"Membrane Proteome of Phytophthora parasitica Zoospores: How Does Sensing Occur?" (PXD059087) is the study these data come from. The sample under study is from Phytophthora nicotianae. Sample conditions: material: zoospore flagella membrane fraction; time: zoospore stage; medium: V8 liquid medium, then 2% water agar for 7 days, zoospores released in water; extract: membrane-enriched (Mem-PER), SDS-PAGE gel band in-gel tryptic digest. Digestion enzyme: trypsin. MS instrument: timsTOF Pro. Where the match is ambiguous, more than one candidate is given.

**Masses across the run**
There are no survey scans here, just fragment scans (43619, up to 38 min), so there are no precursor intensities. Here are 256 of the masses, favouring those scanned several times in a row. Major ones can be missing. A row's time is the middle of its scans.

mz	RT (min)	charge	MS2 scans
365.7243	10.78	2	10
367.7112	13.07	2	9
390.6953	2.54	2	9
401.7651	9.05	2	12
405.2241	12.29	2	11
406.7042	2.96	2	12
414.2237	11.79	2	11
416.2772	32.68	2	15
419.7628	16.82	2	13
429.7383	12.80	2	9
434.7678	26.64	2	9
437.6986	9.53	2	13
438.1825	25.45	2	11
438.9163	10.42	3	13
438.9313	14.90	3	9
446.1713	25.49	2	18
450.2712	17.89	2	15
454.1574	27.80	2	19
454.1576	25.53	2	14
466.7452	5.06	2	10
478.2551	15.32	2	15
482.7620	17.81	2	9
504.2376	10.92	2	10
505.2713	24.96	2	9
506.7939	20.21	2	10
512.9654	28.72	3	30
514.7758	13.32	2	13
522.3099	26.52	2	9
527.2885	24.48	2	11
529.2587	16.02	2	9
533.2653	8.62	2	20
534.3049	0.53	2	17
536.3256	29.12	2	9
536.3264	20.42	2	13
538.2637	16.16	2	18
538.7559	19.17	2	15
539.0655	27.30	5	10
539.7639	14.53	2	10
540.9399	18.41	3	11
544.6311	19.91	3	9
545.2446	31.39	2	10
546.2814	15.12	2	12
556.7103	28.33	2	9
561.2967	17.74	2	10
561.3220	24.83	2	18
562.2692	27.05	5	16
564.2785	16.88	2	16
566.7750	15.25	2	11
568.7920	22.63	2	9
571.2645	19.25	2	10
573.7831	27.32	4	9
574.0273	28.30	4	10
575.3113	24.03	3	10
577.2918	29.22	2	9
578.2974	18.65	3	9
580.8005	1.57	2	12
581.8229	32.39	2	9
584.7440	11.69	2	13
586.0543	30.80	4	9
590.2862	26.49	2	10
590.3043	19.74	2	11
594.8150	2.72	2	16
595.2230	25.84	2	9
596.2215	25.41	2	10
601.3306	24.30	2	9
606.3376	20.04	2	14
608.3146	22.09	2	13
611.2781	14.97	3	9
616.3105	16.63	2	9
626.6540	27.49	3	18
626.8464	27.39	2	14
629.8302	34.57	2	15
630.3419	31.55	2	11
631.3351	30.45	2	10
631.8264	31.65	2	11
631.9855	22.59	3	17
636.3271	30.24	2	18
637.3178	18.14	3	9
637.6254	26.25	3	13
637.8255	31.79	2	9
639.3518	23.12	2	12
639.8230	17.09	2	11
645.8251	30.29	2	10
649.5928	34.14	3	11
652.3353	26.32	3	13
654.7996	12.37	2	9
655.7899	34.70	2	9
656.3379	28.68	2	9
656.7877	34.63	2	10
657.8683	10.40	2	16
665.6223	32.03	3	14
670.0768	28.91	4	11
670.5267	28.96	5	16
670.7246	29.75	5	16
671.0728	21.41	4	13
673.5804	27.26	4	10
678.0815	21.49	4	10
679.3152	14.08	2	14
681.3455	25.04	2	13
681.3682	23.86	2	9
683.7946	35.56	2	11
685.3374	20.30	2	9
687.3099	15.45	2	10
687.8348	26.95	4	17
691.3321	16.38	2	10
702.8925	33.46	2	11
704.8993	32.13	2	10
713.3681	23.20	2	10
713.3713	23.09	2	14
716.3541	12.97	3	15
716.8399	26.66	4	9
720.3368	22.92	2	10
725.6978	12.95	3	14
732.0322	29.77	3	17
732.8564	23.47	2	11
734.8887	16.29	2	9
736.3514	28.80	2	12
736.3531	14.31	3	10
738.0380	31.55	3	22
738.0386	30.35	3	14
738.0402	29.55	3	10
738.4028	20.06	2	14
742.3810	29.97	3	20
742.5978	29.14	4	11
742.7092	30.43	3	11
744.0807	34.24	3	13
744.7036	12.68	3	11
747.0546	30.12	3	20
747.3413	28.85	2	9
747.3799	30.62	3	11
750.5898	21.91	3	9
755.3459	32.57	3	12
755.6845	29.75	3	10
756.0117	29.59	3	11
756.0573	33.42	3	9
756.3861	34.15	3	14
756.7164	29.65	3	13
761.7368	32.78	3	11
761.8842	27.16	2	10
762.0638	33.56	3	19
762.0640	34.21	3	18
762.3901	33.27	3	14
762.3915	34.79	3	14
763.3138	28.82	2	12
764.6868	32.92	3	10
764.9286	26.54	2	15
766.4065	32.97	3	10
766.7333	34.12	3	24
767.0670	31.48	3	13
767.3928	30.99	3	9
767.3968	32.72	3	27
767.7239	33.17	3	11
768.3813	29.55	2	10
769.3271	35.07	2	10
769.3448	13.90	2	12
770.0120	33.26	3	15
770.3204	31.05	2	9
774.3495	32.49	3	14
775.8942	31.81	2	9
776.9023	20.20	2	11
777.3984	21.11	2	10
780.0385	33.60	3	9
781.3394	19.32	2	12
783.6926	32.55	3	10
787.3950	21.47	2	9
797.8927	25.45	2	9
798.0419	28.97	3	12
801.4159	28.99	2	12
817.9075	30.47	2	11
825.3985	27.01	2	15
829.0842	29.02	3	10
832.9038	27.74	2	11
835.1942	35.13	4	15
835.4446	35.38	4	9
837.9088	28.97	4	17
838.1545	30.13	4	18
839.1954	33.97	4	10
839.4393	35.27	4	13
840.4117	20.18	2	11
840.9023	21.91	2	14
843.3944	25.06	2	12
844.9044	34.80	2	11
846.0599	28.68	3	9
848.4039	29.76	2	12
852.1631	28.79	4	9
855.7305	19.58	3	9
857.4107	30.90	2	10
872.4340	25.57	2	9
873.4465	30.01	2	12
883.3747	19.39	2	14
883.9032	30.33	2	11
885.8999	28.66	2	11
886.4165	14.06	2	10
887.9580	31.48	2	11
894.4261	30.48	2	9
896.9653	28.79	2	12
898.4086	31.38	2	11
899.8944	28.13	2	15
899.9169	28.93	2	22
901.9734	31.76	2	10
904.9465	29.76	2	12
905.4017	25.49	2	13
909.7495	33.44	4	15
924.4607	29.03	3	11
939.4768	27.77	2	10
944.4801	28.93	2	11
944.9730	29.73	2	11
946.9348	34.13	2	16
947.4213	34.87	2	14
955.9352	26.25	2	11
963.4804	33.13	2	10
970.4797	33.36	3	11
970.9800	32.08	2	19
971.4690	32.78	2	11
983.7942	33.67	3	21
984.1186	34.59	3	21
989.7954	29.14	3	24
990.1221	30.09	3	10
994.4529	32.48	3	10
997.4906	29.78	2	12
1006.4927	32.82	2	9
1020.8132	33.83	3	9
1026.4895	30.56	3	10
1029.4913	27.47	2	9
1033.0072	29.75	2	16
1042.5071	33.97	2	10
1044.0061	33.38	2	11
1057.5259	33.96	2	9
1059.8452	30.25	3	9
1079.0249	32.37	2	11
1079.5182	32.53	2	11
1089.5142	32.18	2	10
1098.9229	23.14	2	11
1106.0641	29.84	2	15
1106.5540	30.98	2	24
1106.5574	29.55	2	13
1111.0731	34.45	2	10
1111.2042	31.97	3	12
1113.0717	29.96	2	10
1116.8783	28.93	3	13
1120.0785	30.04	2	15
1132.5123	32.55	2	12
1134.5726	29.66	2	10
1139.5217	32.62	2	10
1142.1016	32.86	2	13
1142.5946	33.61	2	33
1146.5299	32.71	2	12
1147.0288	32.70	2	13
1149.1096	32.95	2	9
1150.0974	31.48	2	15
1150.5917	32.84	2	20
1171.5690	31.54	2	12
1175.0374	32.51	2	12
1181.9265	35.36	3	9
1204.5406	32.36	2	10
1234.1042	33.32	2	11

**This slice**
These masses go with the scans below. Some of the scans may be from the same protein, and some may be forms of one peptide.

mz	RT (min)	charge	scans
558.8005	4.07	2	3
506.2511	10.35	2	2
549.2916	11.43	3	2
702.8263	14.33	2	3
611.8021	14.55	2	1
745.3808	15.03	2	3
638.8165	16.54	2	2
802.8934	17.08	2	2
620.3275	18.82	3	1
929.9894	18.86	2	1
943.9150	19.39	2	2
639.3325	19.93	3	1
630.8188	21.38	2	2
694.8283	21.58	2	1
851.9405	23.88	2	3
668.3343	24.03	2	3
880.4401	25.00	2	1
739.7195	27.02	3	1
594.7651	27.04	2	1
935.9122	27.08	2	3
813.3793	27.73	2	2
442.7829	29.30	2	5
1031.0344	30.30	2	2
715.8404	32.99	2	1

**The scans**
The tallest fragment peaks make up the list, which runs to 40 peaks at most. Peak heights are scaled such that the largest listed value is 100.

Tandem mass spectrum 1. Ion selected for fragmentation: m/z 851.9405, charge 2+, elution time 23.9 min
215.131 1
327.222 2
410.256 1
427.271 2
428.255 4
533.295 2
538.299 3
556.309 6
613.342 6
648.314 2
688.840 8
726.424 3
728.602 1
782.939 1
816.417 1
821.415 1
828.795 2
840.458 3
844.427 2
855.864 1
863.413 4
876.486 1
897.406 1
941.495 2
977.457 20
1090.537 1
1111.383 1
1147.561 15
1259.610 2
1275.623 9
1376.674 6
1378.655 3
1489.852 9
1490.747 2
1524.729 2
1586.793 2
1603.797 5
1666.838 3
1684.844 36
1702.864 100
Peak annotations:
  533.30 y5
  648.31 y6 +D
  863.41 y8 +TN
  977.46 y9 +N
  1090.54 y10 +L
  1147.56 y11 +G
  1275.62 y12 +Q
  1376.67 y13 +T
  688.84 y13^2
  1603.80 y15 +NI
  428.26 b4
  556.31 b5 +Q
  613.34 b6 +G
  726.42 b7 +L
  840.46 b8 +N
  941.50 b9 +T
  1586.79 y15-17
  538.30 b5-18
  1702.86 prec
Best match: VNITQGLNTNDSADLK
Estimated probability: 0.99
Also possible: none found

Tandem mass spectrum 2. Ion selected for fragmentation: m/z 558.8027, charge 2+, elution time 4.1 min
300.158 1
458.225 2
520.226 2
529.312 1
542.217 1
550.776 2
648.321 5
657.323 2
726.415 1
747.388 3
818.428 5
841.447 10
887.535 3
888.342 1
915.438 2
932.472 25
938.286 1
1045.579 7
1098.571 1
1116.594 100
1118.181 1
Peak annotations:
  520.23 y4
  648.32 y5 +K
  747.39 y6 +V
  818.43 y7 +A
  932.47 y8 +N
  726.42 b7
  841.45 b8 +D
  915.44 y8-17
  458.23 y8-17^2
  1116.59 prec
Best match: ALNAVKEDEK
Estimated probability: 0.99
Also possible: none found

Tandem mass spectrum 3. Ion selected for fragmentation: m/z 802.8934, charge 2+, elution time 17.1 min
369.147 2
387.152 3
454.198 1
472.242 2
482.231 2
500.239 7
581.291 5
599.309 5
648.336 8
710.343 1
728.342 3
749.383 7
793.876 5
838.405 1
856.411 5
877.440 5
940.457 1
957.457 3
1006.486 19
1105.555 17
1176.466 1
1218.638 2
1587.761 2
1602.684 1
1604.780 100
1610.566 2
Peak annotations:
  648.34 y6
  749.38 y7 +T
  877.44 y8 +Q
  1006.49 y9 +E
  1105.56 y10 +V
  1218.64 y11 +I
  387.15 b4
  500.24 b5 +I
  599.31 b6 +V
  728.34 b7 +E
  856.41 b8 +Q
  957.46 b9 +T
  369.15 b4-18
  482.23 b5-18
  581.29 b6-18
  710.34 b7-18
  838.41 b8-18
  472.24 a5
  1604.78 prec
Best match: EGAEIVEQTGSETVR
Estimated probability: 0.90
Also possible: none found

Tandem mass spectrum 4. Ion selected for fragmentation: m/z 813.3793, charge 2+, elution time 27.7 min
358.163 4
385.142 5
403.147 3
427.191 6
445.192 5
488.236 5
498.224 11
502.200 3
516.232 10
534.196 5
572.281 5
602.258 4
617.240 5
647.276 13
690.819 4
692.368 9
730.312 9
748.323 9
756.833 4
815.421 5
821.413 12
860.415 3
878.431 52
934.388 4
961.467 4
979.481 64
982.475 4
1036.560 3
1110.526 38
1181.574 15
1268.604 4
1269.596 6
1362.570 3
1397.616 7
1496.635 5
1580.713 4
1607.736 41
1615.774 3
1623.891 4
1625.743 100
Peak annotations:
  692.37 y6
  821.41 y7 +E
  878.43 y8 +G
  979.48 y9 +T
  1110.53 y10 +M
  1181.57 y11 +A
  1268.60 y12 +S
  756.83 y14^2 +DE
  358.16 b3 +LDE
  445.19 b4 +S
  516.23 b5 +A
  647.28 b6 +M
  748.32 b7 +T
  934.39 b9 +GE
  860.42 y8-18
  961.47 y9-18
  690.82 y13-17^2
  427.19 b4-18
  498.22 b5-18
  730.31 b7-18
  1362.57 b13-18
  488.24 a5
  1625.74 prec
  403.15 int(DESA)
Best match: LDESAMTGESDLMVK
Estimated probability: 0.99
Also possible: none found

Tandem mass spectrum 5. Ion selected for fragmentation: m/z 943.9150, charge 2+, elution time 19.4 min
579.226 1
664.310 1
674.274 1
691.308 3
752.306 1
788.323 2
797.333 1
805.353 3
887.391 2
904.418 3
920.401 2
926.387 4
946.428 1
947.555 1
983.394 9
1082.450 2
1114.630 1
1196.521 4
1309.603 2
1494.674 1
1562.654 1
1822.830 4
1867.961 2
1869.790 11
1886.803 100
Peak annotations:
  797.33 y6
  926.39 y7 +E
  983.39 y8 +G
  1082.45 y9 +V
  1196.52 y10 +N
  1309.60 y11 +L
  1494.67 y13 +GQ
  691.31 b6
  805.35 b7 +N
  904.42 b8 +V
  674.27 b6-17
  788.32 b7-17
  887.39 b8-17
  1886.80 prec
Best match: YNDGQLNVGEM[+15.9949]SC[+57.0215]IDR
Estimated probability: 0.90
Also possible: none found

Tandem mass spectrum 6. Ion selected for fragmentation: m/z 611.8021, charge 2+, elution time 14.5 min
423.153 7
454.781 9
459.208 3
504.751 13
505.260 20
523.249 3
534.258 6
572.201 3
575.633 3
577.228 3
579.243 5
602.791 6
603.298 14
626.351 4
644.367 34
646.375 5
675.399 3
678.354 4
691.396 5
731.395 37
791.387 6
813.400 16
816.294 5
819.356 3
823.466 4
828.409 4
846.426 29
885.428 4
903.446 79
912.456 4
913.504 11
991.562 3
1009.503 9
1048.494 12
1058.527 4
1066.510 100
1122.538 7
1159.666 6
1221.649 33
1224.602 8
Peak annotations:
  644.37 y6
  731.40 y7 +S
  846.43 y8 +D
  903.45 y9 +G
  1066.51 y10 +Y
  579.24 b6
  626.35 y6-18
  828.41 y8-18
  885.43 y9-18
  1048.49 y10-18
  423.15 int(YGDS)
Best match: GVYGDSPGLETK
Estimated probability: 0.90
Also possible: none found

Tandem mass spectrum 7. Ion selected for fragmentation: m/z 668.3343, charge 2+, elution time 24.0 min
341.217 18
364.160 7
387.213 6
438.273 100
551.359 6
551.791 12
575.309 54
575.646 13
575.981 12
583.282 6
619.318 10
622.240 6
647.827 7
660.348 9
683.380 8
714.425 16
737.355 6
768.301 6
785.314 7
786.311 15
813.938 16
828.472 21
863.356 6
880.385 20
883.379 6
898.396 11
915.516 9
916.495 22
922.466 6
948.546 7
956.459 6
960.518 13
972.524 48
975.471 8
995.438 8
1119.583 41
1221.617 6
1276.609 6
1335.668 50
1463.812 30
Peak annotations:
  341.22 y3 +PPK
  438.27 y4 +P
  551.36 y5 +I
  714.43 y6 +Y
  828.47 y7 +N
  972.52 y9 +GS
  1119.58 y10 +F
  622.24 b6
  785.31 b7 +Y
  898.40 b8 +I
  995.44 b9 +P
  551.79 y10-17^2
  880.39 b8-18
  1335.67 prec
Best match: DTFGSNYIPPPK
Estimated probability: 0.99
Also possible: none found

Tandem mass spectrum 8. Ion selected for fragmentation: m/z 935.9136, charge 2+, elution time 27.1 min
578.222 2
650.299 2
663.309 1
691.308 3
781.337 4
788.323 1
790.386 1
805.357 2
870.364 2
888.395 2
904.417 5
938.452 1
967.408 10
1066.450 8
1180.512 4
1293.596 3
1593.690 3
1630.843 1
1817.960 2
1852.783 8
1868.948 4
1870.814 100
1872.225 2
Compared with scan 5, the neutral mass is about 16.00 Da lighter. The peaks in common include that scan's b6, b7 and b8. Moved by the same mass: scan 5's y6 to 781.34, y8 to 967.41, y10 to 1180.51, y11 to 1293.60.
Peak annotations:
  650.30 y5
  781.34 y6 +M
  967.41 y8 +GE
  1180.51 y10 +NV
  1293.60 y11 +L
  1593.69 y14 +DGQ
  578.22 b5
  691.31 b6 +L
  805.36 b7 +N
  904.42 b8 +V
  788.32 b7-17
  663.31 a6
  1870.81 prec
Best match: YNDGQLNVGEMSC[+57.0215]IDR
Estimated probability: 0.90
Also possible: none found

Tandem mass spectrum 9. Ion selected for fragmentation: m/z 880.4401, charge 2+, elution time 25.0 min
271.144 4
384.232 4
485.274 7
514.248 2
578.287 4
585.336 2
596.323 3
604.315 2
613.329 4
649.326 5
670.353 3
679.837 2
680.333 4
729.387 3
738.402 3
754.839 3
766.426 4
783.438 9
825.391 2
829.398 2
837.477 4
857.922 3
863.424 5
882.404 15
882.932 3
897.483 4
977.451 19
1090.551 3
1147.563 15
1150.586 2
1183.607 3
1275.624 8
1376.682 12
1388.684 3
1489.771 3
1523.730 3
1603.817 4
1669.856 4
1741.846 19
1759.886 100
Relative to scan 1, the neutral mass is about 57.00 Da heavier. Shared peaks include that scan's y8, y9, y10, y11, y12, y13 and y15. Shifted by that mass: that scan's b6 to 670.35 (b7 here), b7 to 783.44 (b8 here).
Peak annotations:
  863.42 y8
  977.45 y9 +N
  1090.55 y10 +L
  1147.56 y11 +G
  1275.62 y12 +Q
  1376.68 y13 +T
  1489.77 y14 +I
  1603.82 y15 +N
  271.14 b3 +GVN
  485.27 b5 +IT
  613.33 b6 +Q
  670.35 b7 +G
  783.44 b8 +L
  897.48 b9 +N
  679.84 y13-18^2
  680.33 y13-17^2
  585.34 a6
  1759.89 prec
Best match: GVNITQGLNTNDSADLK
Estimated probability: 0.99
Also possible: none found

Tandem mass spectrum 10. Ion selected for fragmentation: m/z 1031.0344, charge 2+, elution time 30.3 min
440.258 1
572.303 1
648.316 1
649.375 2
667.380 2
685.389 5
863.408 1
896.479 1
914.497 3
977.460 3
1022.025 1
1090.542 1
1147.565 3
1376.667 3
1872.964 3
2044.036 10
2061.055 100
Compared with scan 9, the neutral mass is about 301.19 Da heavier. Shared peaks include that scan's y8, y9, y10, y11 and y13. Moved by the same mass: that scan's b6 to 914.50 (b9 here).
Peak annotations:
  648.32 y6
  863.41 y8 +TN
  977.46 y9 +N
  1090.54 y10 +L
  1147.57 y11 +G
  1376.67 y13 +TQ
  1872.96 y18
  572.30 b6
  685.39 b7 +I
  914.50 b9 +TQ
  440.26 b5-18
  667.38 b7-18
  896.48 b9-18
  1022.03 prec-18^2
  2061.06 prec
Best match: TSLGVNITQGLNTNDSADLK
Estimated probability: 0.90
Also possible: none found

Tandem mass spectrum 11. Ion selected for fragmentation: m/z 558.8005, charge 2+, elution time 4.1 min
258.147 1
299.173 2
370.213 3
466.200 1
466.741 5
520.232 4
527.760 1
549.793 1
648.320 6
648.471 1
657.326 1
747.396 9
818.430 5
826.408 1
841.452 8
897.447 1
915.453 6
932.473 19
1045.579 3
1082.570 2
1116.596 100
Same precursor as scan 2 and at about the same time. Recurring here: that scan's b8, y4, y5, y6, y7 and y8.
Peak annotations:
  520.23 y4
  648.32 y5 +K
  747.40 y6 +V
  818.43 y7 +A
  932.47 y8 +N
  466.74 y8^2
  1045.58 y9 +L
  299.17 b3 +ALN
  370.21 b4 +A
  841.45 b8
  258.15 y2-18
  915.45 y8-17
  549.79 prec-18^2
  1116.60 prec
Best match: ALNAVKEDEK
Estimated probability: 0.99
Also possible: none found

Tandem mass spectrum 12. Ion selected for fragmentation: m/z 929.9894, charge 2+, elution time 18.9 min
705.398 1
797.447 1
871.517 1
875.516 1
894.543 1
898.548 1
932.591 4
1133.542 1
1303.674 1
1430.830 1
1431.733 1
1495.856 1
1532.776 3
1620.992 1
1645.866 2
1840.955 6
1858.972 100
Relative to scan 1, this peptide measures about 156.10 Da heavier. Moved by the same mass: scan 1's y11 to 1303.67 (y12 here), y12 to 1431.73 (y13 here), y13 to 1532.78 (y14 here).
Peak annotations:
  1303.67 y12
  1431.73 y13 +Q
  1532.78 y14 +T
  1645.87 y15 +I
  1858.97 prec
Best match: VNITQGLNTNDSADLKR
Estimated probability: 0.90
Also possible: none found

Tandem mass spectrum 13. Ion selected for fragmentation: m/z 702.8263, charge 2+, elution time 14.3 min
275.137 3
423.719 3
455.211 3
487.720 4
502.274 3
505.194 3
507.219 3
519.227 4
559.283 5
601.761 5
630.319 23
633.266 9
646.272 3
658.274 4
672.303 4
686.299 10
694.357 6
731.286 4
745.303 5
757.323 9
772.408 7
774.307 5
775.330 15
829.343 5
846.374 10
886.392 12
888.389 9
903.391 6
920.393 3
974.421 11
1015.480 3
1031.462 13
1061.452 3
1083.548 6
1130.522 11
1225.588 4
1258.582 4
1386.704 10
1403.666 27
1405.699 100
Peak annotations:
  275.14 y2 +QQ
  502.27 y5 +AGV
  559.28 y6 +G
  630.32 y7 +A
  772.41 y9 +AA
  1015.48 y11 +DQ
  505.19 b4
  633.27 b5 +Q
  775.33 b7 +AA
  846.37 b8 +A
  903.39 b9 +G
  974.42 b10 +A
  1031.46 b11 +G
  1130.52 b12 +V
  1258.58 b13 +Q
  757.32 b7-18
  829.34 b8-17
Best match: EIM[+15.9949]DQAAAGAGVQQ
Estimated probability: 0.99
Also possible: none found

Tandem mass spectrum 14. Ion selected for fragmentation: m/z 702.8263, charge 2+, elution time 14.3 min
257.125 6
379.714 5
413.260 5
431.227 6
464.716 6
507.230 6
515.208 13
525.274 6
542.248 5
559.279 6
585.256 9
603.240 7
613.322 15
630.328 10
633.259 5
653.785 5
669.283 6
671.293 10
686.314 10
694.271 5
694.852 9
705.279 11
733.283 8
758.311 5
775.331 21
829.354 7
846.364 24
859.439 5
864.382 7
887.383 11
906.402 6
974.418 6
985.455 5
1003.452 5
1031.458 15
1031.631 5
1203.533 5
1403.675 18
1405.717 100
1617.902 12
Same precursor as scan 13 and at about the same time. Recurring here: that scan's b5, b7, b8, b10, b11, y6 and y7.
Peak annotations:
  431.23 y4
  559.28 y6 +GA
  630.33 y7 +A
  633.26 b5
  775.33 b7 +AA
  846.36 b8 +A
  974.42 b10 +GA
  1031.46 b11 +G
  257.13 y2-18
  542.25 y6-17
  758.31 b7-17
  829.35 b8-17
  1003.45 a11
Best match: EIM[+15.9949]DQAAAGAGVQQ
Estimated probability: 0.90
Also possible: none found

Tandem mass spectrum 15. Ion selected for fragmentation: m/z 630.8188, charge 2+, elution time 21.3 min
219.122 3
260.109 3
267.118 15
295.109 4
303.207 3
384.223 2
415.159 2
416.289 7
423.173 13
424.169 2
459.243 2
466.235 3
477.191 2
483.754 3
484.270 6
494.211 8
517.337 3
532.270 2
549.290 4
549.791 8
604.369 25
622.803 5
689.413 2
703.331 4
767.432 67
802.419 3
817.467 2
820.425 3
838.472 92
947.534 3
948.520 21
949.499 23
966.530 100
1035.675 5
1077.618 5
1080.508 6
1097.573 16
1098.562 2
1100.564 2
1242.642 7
Peak annotations:
  303.21 y3 +GVK
  416.29 y4 +L
  517.34 y5 +T
  604.37 y6 +S
  767.43 y7 +Y
  384.22 y7^2
  838.47 y8 +A
  966.53 y9 +Q
  1097.57 y10 +M
  549.29 y10^2
  295.11 b2 +YM
  423.17 b3 +Q
  494.21 b4 +A
  948.52 y9-18
  949.50 y9-17
  267.12 a2
  260.11 int(MQ)
Best match: YMQAYSTLGVK
Estimated probability: 0.99
Also possible: none found

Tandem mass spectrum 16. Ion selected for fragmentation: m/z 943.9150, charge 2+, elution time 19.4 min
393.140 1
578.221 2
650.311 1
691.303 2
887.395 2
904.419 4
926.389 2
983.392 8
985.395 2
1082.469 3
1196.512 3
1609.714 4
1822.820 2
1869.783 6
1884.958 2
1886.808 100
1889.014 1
Same precursor as scan 5 and at about the same time. The peaks in common include scan 5's b6, b8, y7, y8, y9 and y10.
Peak annotations:
  926.39 y7
  983.39 y8 +G
  1082.47 y9 +V
  1196.51 y10 +N
  1609.71 y14
  393.14 b3 +YND
  578.22 b5 +GQ
  691.30 b6 +L
  904.42 b8 +NV
  887.40 b8-17
  1886.81 prec
Best match: YNDGQLNVGEM[+15.9949]SC[+57.0215]IDR
Estimated probability: 0.90
Also possible: none found

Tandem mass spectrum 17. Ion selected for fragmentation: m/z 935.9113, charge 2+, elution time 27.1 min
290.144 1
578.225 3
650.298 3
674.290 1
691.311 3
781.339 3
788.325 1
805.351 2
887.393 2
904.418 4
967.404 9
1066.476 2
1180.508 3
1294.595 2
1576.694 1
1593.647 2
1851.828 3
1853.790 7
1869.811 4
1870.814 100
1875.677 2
Same precursor as scan 8 and at about the same time. Recurring here: scan 8's b5, b6, b7, b8, y5, y6, y8 and y10.
Peak annotations:
  290.14 y2 +DR
  650.30 y5 +SC[+57.0215]I
  781.34 y6 +M
  967.40 y8 +GE
  1066.48 y9 +V
  1180.51 y10 +N
  578.23 b5
  691.31 b6 +L
  805.35 b7 +N
  904.42 b8 +V
  1576.69 y14-17
  674.29 b6-17
  788.33 b7-17
  887.39 b8-17
  1870.81 prec
Best match: YNDGQLNVGEMSC[+57.0215]IDR
Estimated probability: 0.90
Also possible: none found

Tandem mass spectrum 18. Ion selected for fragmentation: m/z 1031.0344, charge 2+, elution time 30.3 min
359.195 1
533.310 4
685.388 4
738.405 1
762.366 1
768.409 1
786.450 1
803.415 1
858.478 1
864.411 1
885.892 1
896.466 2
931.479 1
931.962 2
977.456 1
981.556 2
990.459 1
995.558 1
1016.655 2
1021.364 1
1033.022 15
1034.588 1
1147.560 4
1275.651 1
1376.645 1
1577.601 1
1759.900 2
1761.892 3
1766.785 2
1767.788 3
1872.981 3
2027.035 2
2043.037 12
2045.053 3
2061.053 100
The same precursor as scan 10 and at about the same time. Recurring here: scan 10's b7, y9, y11, y13 and y18.
Peak annotations:
  762.37 y7
  977.46 y9 +NT
  1147.56 y11 +GL
  1376.65 y13 +TQ
  1759.90 y17
  1872.98 y18 +L
  359.20 b4
  685.39 b7 +VNI
  786.45 b8 +T
  896.47 b9-18
  2061.05 prec
Best match: TSLGVNITQGLNTNDSADLK
Estimated probability: 0.90
Also possible: none found

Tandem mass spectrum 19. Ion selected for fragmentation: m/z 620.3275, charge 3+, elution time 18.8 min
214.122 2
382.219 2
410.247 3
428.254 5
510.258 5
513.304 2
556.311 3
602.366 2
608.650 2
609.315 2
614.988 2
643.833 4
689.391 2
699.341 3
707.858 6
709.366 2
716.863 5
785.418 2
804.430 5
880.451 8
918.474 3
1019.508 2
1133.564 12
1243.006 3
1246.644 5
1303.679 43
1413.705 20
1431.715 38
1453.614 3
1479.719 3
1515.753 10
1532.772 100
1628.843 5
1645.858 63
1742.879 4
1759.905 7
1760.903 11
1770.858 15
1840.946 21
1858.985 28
Same neutral mass as scan 12, in a different charge state and at about the same time. Recurring here: that scan's y12, y13, y14 and y15.
Peak annotations:
  602.37 y5
  689.39 y6 +S
  804.43 y7 +D
  918.47 y8 +N
  1019.51 y9 +T
  510.26 y9^2
  1133.56 y10 +N
  1246.64 y11 +L
  1303.68 y12 +G
  1431.72 y13 +Q
  1532.77 y14 +T
  1645.86 y15 +I
  1759.91 y16 +N
  880.45 y16^2
  214.12 b2 +VN
  428.25 b4 +IT
  556.31 b5 +Q
  643.83 y12-17^2
  1413.71 y13-18
  707.86 y13-17^2
  1515.75 y14-17
  1628.84 y15-17
  1742.88 y16-17
  410.25 b4-18
  1760.90 y16 isotope
Best match: VNITQGLNTNDSADLKR
Estimated probability: 0.99
Also possible: none found

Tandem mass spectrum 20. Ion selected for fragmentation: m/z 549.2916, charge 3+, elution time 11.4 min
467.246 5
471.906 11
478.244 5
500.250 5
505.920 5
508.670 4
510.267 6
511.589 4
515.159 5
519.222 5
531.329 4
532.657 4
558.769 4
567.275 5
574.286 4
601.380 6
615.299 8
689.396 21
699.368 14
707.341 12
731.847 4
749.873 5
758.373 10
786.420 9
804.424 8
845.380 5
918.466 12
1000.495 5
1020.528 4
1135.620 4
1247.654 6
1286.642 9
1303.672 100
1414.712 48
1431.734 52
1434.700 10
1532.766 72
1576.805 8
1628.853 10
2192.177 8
Relative to scan 19, the neutral mass is about 213.11 Da lighter. Shared peaks include scan 19's y6, y7, y8, y9^2, y12, y13 and y14.
Peak annotations:
  531.33 y4
  689.40 y6 +SA
  804.42 y7 +D
  918.47 y8 +N
  510.27 y9^2 +T
  567.28 y10^2 +N
  1303.67 y12 +GL
  1431.73 y13 +Q
  1532.77 y14 +T
  786.42 y7-18
  558.77 y10-17^2
  615.30 y11-17^2
  1286.64 y12-17
  1414.71 y13-17
  758.37 y14-17^2
Best match: ITQGLNTNDSADLKR
Estimated probability: 0.99
Also possible: none found

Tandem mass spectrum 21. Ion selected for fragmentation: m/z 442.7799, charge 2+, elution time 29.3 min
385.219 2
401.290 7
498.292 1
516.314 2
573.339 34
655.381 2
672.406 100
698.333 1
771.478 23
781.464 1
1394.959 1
Peak annotations:
  401.29 y3 +LIR
  516.31 y4 +D
  573.34 y5 +G
  672.41 y6 +V
  771.48 y7 +V
  655.38 y6-17
Best match: LVVGDLIR
Estimated probability: 0.99
Also possible: none found

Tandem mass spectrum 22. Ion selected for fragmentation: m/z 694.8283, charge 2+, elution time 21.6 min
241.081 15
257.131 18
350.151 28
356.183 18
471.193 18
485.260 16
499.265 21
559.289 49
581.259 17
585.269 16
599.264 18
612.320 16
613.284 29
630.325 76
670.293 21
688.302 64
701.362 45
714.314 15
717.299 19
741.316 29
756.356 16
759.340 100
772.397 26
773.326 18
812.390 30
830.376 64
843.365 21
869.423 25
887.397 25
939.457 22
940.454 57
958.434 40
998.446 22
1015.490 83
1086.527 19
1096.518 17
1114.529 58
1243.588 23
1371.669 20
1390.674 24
Relative to scan 13, this peptide measures about 16.00 Da lighter. The peaks in common include scan 13's y6, y7, y9 and y11. Moved by the same mass: that scan's b7 to 759.34, b8 to 830.38, b9 to 887.40, b10 to 958.43, b12 to 1114.53.
Peak annotations:
  559.29 y6
  630.33 y7 +A
  701.36 y8 +A
  772.40 y9 +A
  1015.49 y11 +DQ
  688.30 b6
  759.34 b7 +A
  830.38 b8 +A
  887.40 b9 +G
  958.43 b10 +A
  1114.53 b12 +GV
  471.19 b4-18
  670.29 b6-18
  1096.52 b12-18
  1086.53 a12
Best match: EIMDQAAAGAGVQQ
Estimated probability: 0.99
Also possible: none found

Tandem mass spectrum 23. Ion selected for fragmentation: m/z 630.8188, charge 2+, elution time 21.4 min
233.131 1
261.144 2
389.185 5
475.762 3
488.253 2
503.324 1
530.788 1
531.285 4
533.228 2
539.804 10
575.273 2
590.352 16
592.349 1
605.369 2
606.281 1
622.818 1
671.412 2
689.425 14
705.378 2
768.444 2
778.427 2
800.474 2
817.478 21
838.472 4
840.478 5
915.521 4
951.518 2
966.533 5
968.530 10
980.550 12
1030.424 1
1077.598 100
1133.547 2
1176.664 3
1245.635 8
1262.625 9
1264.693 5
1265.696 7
Peak annotations:
  838.47 y8
  966.53 y9 +Q
Best match: YMQAYSTLGVK
Estimated probability: 0.60
Also possible: none found

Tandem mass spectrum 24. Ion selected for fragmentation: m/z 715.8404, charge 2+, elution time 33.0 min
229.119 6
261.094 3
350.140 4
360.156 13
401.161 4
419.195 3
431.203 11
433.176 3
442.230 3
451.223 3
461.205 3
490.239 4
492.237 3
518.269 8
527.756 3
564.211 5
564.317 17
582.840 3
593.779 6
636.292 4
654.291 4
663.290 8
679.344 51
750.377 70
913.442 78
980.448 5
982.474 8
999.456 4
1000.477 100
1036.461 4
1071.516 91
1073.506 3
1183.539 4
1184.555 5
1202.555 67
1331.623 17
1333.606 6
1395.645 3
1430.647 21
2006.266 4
Peak annotations:
  564.32 y4
  679.34 y5 +D
  750.38 y6 +A
  913.44 y7 +Y
  1000.48 y8 +S
  1071.52 y9 +A
  1202.56 y10 +M
  229.12 b2 +VE
  360.16 b3 +M
  431.20 b4 +A
  980.45 b9
  982.47 y8-18
  527.76 y9-17^2
  1184.56 y10-18
  663.29 b6-18
Best match: VEMASYADLFER
Estimated probability: 0.99
Also possible: none found

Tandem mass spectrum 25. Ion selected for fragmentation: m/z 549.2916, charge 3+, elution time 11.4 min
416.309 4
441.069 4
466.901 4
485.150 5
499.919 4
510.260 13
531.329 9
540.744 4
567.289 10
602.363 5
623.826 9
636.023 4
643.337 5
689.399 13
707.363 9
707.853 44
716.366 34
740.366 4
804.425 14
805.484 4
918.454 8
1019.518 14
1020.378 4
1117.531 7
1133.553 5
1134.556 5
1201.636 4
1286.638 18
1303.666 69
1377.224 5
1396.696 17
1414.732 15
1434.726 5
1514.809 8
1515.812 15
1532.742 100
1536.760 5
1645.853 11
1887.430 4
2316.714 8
The same precursor as scan 20 and at about the same time. Recurring here: that scan's y4, y6, y7, y8, y9^2, y10^2 and y12.
Peak annotations:
  531.33 y4
  602.36 y5 +A
  689.40 y6 +S
  804.43 y7 +D
  918.45 y8 +N
  1019.52 y9 +T
  510.26 y9^2
  1133.55 y10 +N
  567.29 y10^2
  623.83 y11^2 +L
  1303.67 y12 +G
  716.37 y13^2 +Q
  1286.64 y12-17
  643.34 y12-18^2
  707.36 y13-18^2
  707.85 y13-17^2
  1645.85 prec
  1134.56 y10 isotope
Best match: ITQGLNTNDSADLKR
Estimated probability: 0.99
Also possible: none found

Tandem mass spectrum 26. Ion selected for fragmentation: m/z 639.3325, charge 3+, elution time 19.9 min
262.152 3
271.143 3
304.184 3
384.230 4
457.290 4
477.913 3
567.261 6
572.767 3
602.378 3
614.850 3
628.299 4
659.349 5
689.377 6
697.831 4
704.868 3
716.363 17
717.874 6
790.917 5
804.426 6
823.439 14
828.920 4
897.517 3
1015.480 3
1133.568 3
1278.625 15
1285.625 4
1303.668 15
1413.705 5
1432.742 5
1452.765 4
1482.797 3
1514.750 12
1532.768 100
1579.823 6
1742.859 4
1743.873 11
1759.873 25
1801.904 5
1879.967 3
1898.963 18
Against scan 19, this peptide measures about 57.01 Da heavier. Shared peaks include that scan's y7, y10, y12, y14 and y16. Moved by the same mass: scan 19's b2 to 271.14 (b3 here).
Peak annotations:
  804.43 y7
  1133.57 y10 +NTN
  1303.67 y12 +GL
  716.36 y13^2 +Q
  1532.77 y14 +T
  823.44 y15^2 +I
  1759.87 y16 +N
  271.14 b3 +GVN
  384.23 b4 +I
  1285.63 y12-18
  1413.71 y13-18
  1514.75 y14-18
  1742.86 y16-17
Best match: GVNITQGLNTNDSADLKR
Estimated probability: 0.90
Also possible: none found

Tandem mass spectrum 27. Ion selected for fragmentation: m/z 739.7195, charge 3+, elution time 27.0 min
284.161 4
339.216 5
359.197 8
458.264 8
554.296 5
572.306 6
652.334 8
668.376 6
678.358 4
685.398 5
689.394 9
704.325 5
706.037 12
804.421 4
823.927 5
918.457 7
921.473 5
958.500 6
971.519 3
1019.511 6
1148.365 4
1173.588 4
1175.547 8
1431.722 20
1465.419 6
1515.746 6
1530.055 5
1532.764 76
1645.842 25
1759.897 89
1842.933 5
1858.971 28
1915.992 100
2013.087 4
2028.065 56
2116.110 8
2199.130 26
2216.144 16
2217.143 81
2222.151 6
Relative to scan 10, this peptide measures about 156.08 Da heavier. Recurring here: that scan's b6 and b7. Moved by the same mass: that scan's y8 to 1019.51 (y9 here), y13 to 1532.76 (y14 here).
Peak annotations:
  689.39 y6
  804.42 y7 +D
  918.46 y8 +N
  1019.51 y9 +T
  652.33 y12^2 +GLN
  1431.72 y13 +Q
  1532.76 y14 +T
  1645.84 y15 +I
  1759.90 y16 +N
  1858.97 y17 +V
  1915.99 y18 +G
  958.50 y18^2
  2116.11 y20 +SL
  706.04 y20^3
  359.20 b4
  458.26 b5 +V
  572.31 b6 +N
  685.40 b7 +I
  971.52 b10 +TQG
  1515.75 y14-17
  921.47 y17-17^2
  284.16 b3-18
  554.30 b6-18
  2217.14 prec
Best match: TSLGVNITQGLNTNDSADLKR
Estimated probability: 0.99
Also possible: none found

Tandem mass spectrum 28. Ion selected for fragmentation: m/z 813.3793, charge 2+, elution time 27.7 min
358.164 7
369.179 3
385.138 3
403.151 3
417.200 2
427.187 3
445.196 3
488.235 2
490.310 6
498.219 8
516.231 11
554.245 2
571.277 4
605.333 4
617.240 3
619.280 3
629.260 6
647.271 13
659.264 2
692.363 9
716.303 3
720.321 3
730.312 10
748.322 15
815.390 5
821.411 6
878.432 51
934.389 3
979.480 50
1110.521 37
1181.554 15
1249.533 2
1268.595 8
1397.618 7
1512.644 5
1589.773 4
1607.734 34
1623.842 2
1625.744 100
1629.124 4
The same precursor as scan 4 and at about the same time. Recurring here: that scan's b9, y6, y7, y8, y9, y10, y11 and y12.
Peak annotations:
  490.31 y4
  605.33 y5 +D
  692.36 y6 +S
  821.41 y7 +E
  878.43 y8 +G
  979.48 y9 +T
  1110.52 y10 +M
  1181.55 y11 +A
  1268.60 y12 +S
  1397.62 y13 +E
  1512.64 y14 +D
  358.16 b3 +LDE
  445.20 b4 +S
  516.23 b5 +A
  647.27 b6 +M
  748.32 b7 +T
  934.39 b9 +GE
  1249.53 b12 +SDL
  427.19 b4-18
  498.22 b5-18
  629.26 b6-18
  730.31 b7-18
  417.20 a4
  488.24 a5
  619.28 a6
  720.32 a7
  1625.74 prec
Best match: LDESAMTGESDLMVK
Estimated probability: 0.99
Also possible: none found

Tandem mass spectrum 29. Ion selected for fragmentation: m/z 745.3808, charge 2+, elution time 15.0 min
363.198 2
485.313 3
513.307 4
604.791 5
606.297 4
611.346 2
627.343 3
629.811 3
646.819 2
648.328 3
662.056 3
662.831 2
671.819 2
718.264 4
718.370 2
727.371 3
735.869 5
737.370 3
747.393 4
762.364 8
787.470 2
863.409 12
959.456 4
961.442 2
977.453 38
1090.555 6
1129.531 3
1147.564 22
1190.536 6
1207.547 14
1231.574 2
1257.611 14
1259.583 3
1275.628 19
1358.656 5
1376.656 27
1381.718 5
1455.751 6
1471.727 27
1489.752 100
Relative to scan 20, this peptide measures about 156.11 Da lighter. Moved by the same mass: that scan's y7 to 648.33 (y6 here), y8 to 762.36 (y7 here), y12 to 1147.56 (y11 here), y13 to 1275.63 (y12 here), y14 to 1376.66 (y13 here).
Peak annotations:
  648.33 y6
  762.36 y7 +N
  863.41 y8 +T
  977.45 y9 +N
  1090.56 y10 +L
  1147.56 y11 +G
  1275.63 y12 +Q
  1376.66 y13 +T
  513.31 b5
  627.34 b6 +N
  959.46 y9-18
  1129.53 y11-18
  1257.61 y12-18
  629.81 y12-17^2
  1358.66 y13-18
  485.31 a5
  1489.75 prec
Best match: ITQGLNTNDSADLK
Estimated probability: 0.99
Also possible: none found

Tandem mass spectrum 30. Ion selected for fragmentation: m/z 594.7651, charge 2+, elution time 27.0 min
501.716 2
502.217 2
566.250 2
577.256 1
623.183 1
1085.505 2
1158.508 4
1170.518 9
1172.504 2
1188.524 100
Peak annotations: none
Best match: unidentified

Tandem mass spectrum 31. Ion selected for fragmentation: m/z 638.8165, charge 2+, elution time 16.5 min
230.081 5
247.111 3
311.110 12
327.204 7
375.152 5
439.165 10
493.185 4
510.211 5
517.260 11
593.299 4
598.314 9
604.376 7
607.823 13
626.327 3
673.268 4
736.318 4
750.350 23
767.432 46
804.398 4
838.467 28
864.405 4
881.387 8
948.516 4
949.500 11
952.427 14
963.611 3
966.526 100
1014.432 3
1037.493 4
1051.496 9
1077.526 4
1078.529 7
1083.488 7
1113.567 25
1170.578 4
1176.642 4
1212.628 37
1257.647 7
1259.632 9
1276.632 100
Against scan 15, the neutral mass is about 16.00 Da heavier. Recurring here: scan 15's y6, y7, y8 and y9. Shifted by that mass: scan 15's b2 to 311.11, b3 to 439.17, b4 to 510.21, y10 to 1113.57.
Peak annotations:
  604.38 y6
  767.43 y7 +Y
  838.47 y8 +A
  966.53 y9 +Q
  1113.57 y10 +M[+15.9949]
  311.11 b2 +YM[+15.9949]
  439.17 b3 +Q
  510.21 b4 +A
  673.27 b5 +Y
  948.52 y9-18
  949.50 y9-17
  247.11 b2-64
  493.19 b4-17
  1014.43 b9-17
  1276.63 prec
Best match: YM[+15.9949]QAYSTLGVK
Estimated probability: 0.99
Also possible: none found

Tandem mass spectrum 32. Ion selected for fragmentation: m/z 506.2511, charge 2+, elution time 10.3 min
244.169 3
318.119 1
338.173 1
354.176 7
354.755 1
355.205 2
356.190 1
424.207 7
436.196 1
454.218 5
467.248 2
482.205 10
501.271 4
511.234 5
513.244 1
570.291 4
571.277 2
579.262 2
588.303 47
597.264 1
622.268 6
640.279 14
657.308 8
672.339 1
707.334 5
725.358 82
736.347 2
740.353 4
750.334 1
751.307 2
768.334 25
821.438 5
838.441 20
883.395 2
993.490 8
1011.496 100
Peak annotations:
  244.17 y2 +PK
  501.27 y4 +EQ
  588.30 y5 +S
  725.36 y6 +H
  838.44 y7 +I
  424.21 b3 +[+42.0106]-MIH
  511.23 b4 +S
  640.28 b5 +E
  768.33 b6 +Q
  570.29 y5-18
  571.28 y5-17
  707.33 y6-18
  354.18 y6-18^2
  622.27 b5-18
  750.33 b6-18
  751.31 b6-17
  1011.50 prec
  482.21 int(HSEQ)
Best match: [+42.0106]-MIHSEQPK
Estimated probability: 0.99
Also possible: none found

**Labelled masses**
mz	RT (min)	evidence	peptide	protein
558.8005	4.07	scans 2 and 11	ALNAVKEDEK	Calcium-transporting ATPase (A0A0W8DZR8)
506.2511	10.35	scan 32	[+42.0106]-MIHSEQPK	Calcium-transporting ATPase (A0A0W8DZR8)
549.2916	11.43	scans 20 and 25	ITQGLNTNDSADLKR	Calcium-transporting ATPase (A0A0W8DZR8)
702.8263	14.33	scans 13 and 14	EIM[+15.9949]DQAAAGAGVQQ	Mitochondrial import inner membrane translocase subunit (W2M6H5)
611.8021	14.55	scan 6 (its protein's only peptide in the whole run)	GVYGDSPGLETK	Tyrosine-protein kinase ephrin type A/B receptor-like domain-containing protein (W2G136) (rests on one peptide)
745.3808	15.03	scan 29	ITQGLNTNDSADLK	Calcium-transporting ATPase (A0A0W8DZR8)
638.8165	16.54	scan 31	YM[+15.9949]QAYSTLGVK	Mitochondrial import inner membrane translocase subunit (W2M6H5)
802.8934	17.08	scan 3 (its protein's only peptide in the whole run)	EGAEIVEQTGSETVR	SBDS family rRNA metabolism protein (W2J4X2) (rests on one peptide)
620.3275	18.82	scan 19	VNITQGLNTNDSADLKR	Calcium-transporting ATPase (A0A0W8DZR8)
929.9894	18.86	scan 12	VNITQGLNTNDSADLKR	Calcium-transporting ATPase (A0A0W8DZR8)
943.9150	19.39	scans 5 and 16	YNDGQLNVGEM[+15.9949]SC[+57.0215]IDR	Mitochondrial import inner membrane translocase subunit (W2M6H5)
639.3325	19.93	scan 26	GVNITQGLNTNDSADLKR	Calcium-transporting ATPase (A0A0W8DZR8)
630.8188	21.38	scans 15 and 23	YMQAYSTLGVK	Mitochondrial import inner membrane translocase subunit (W2M6H5)
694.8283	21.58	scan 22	EIMDQAAAGAGVQQ	Mitochondrial import inner membrane translocase subunit (W2M6H5)
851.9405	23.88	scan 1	VNITQGLNTNDSADLK	Calcium-transporting ATPase (A0A0W8DZR8)
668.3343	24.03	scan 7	DTFGSNYIPPPK	Calcium-transporting ATPase (A0A0W8DZR8)
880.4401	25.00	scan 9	GVNITQGLNTNDSADLK	Calcium-transporting ATPase (A0A0W8DZR8)
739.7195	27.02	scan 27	TSLGVNITQGLNTNDSADLKR	Calcium-transporting ATPase (A0A0W8DZR8)
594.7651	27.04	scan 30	unknown	-
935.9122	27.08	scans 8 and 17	YNDGQLNVGEMSC[+57.0215]IDR	Mitochondrial import inner membrane translocase subunit (W2M6H5)
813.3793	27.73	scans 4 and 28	LDESAMTGESDLMVK	Calcium-transporting ATPase (A0A0W8DZR8)
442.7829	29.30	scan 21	LVVGDLIR	Calcium-transporting ATPase (A0A0W8DZR8)
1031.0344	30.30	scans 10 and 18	TSLGVNITQGLNTNDSADLK	Calcium-transporting ATPase (A0A0W8DZR8)
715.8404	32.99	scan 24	VEMASYADLFER	Mitochondrial import inner membrane translocase subunit (W2M6H5)

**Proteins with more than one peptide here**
- Scans 1, 2, 4, 7, 9, 10, 11, 12, 18, 19, 20, 21, 25, 26, 27, 28, 29 and 32: 13 peptides of Calcium-transporting ATPase (AM587_10007130, A0A0W8DZR8). These scans cover residues 1-8, 14-21, 45-65, 68-79, 151-160 and 205-219 of its 1048 residues.
- Scans 5, 8, 13, 14, 15, 16, 17, 22, 24 and 31: 4 peptides of Mitochondrial import inner membrane translocase subunit (AM587_10005682, W2M6H5). These scans cover residues 29-40, 53-68, 73-83 and 90-103 of its 103 residues. Scan 23 may belong here too.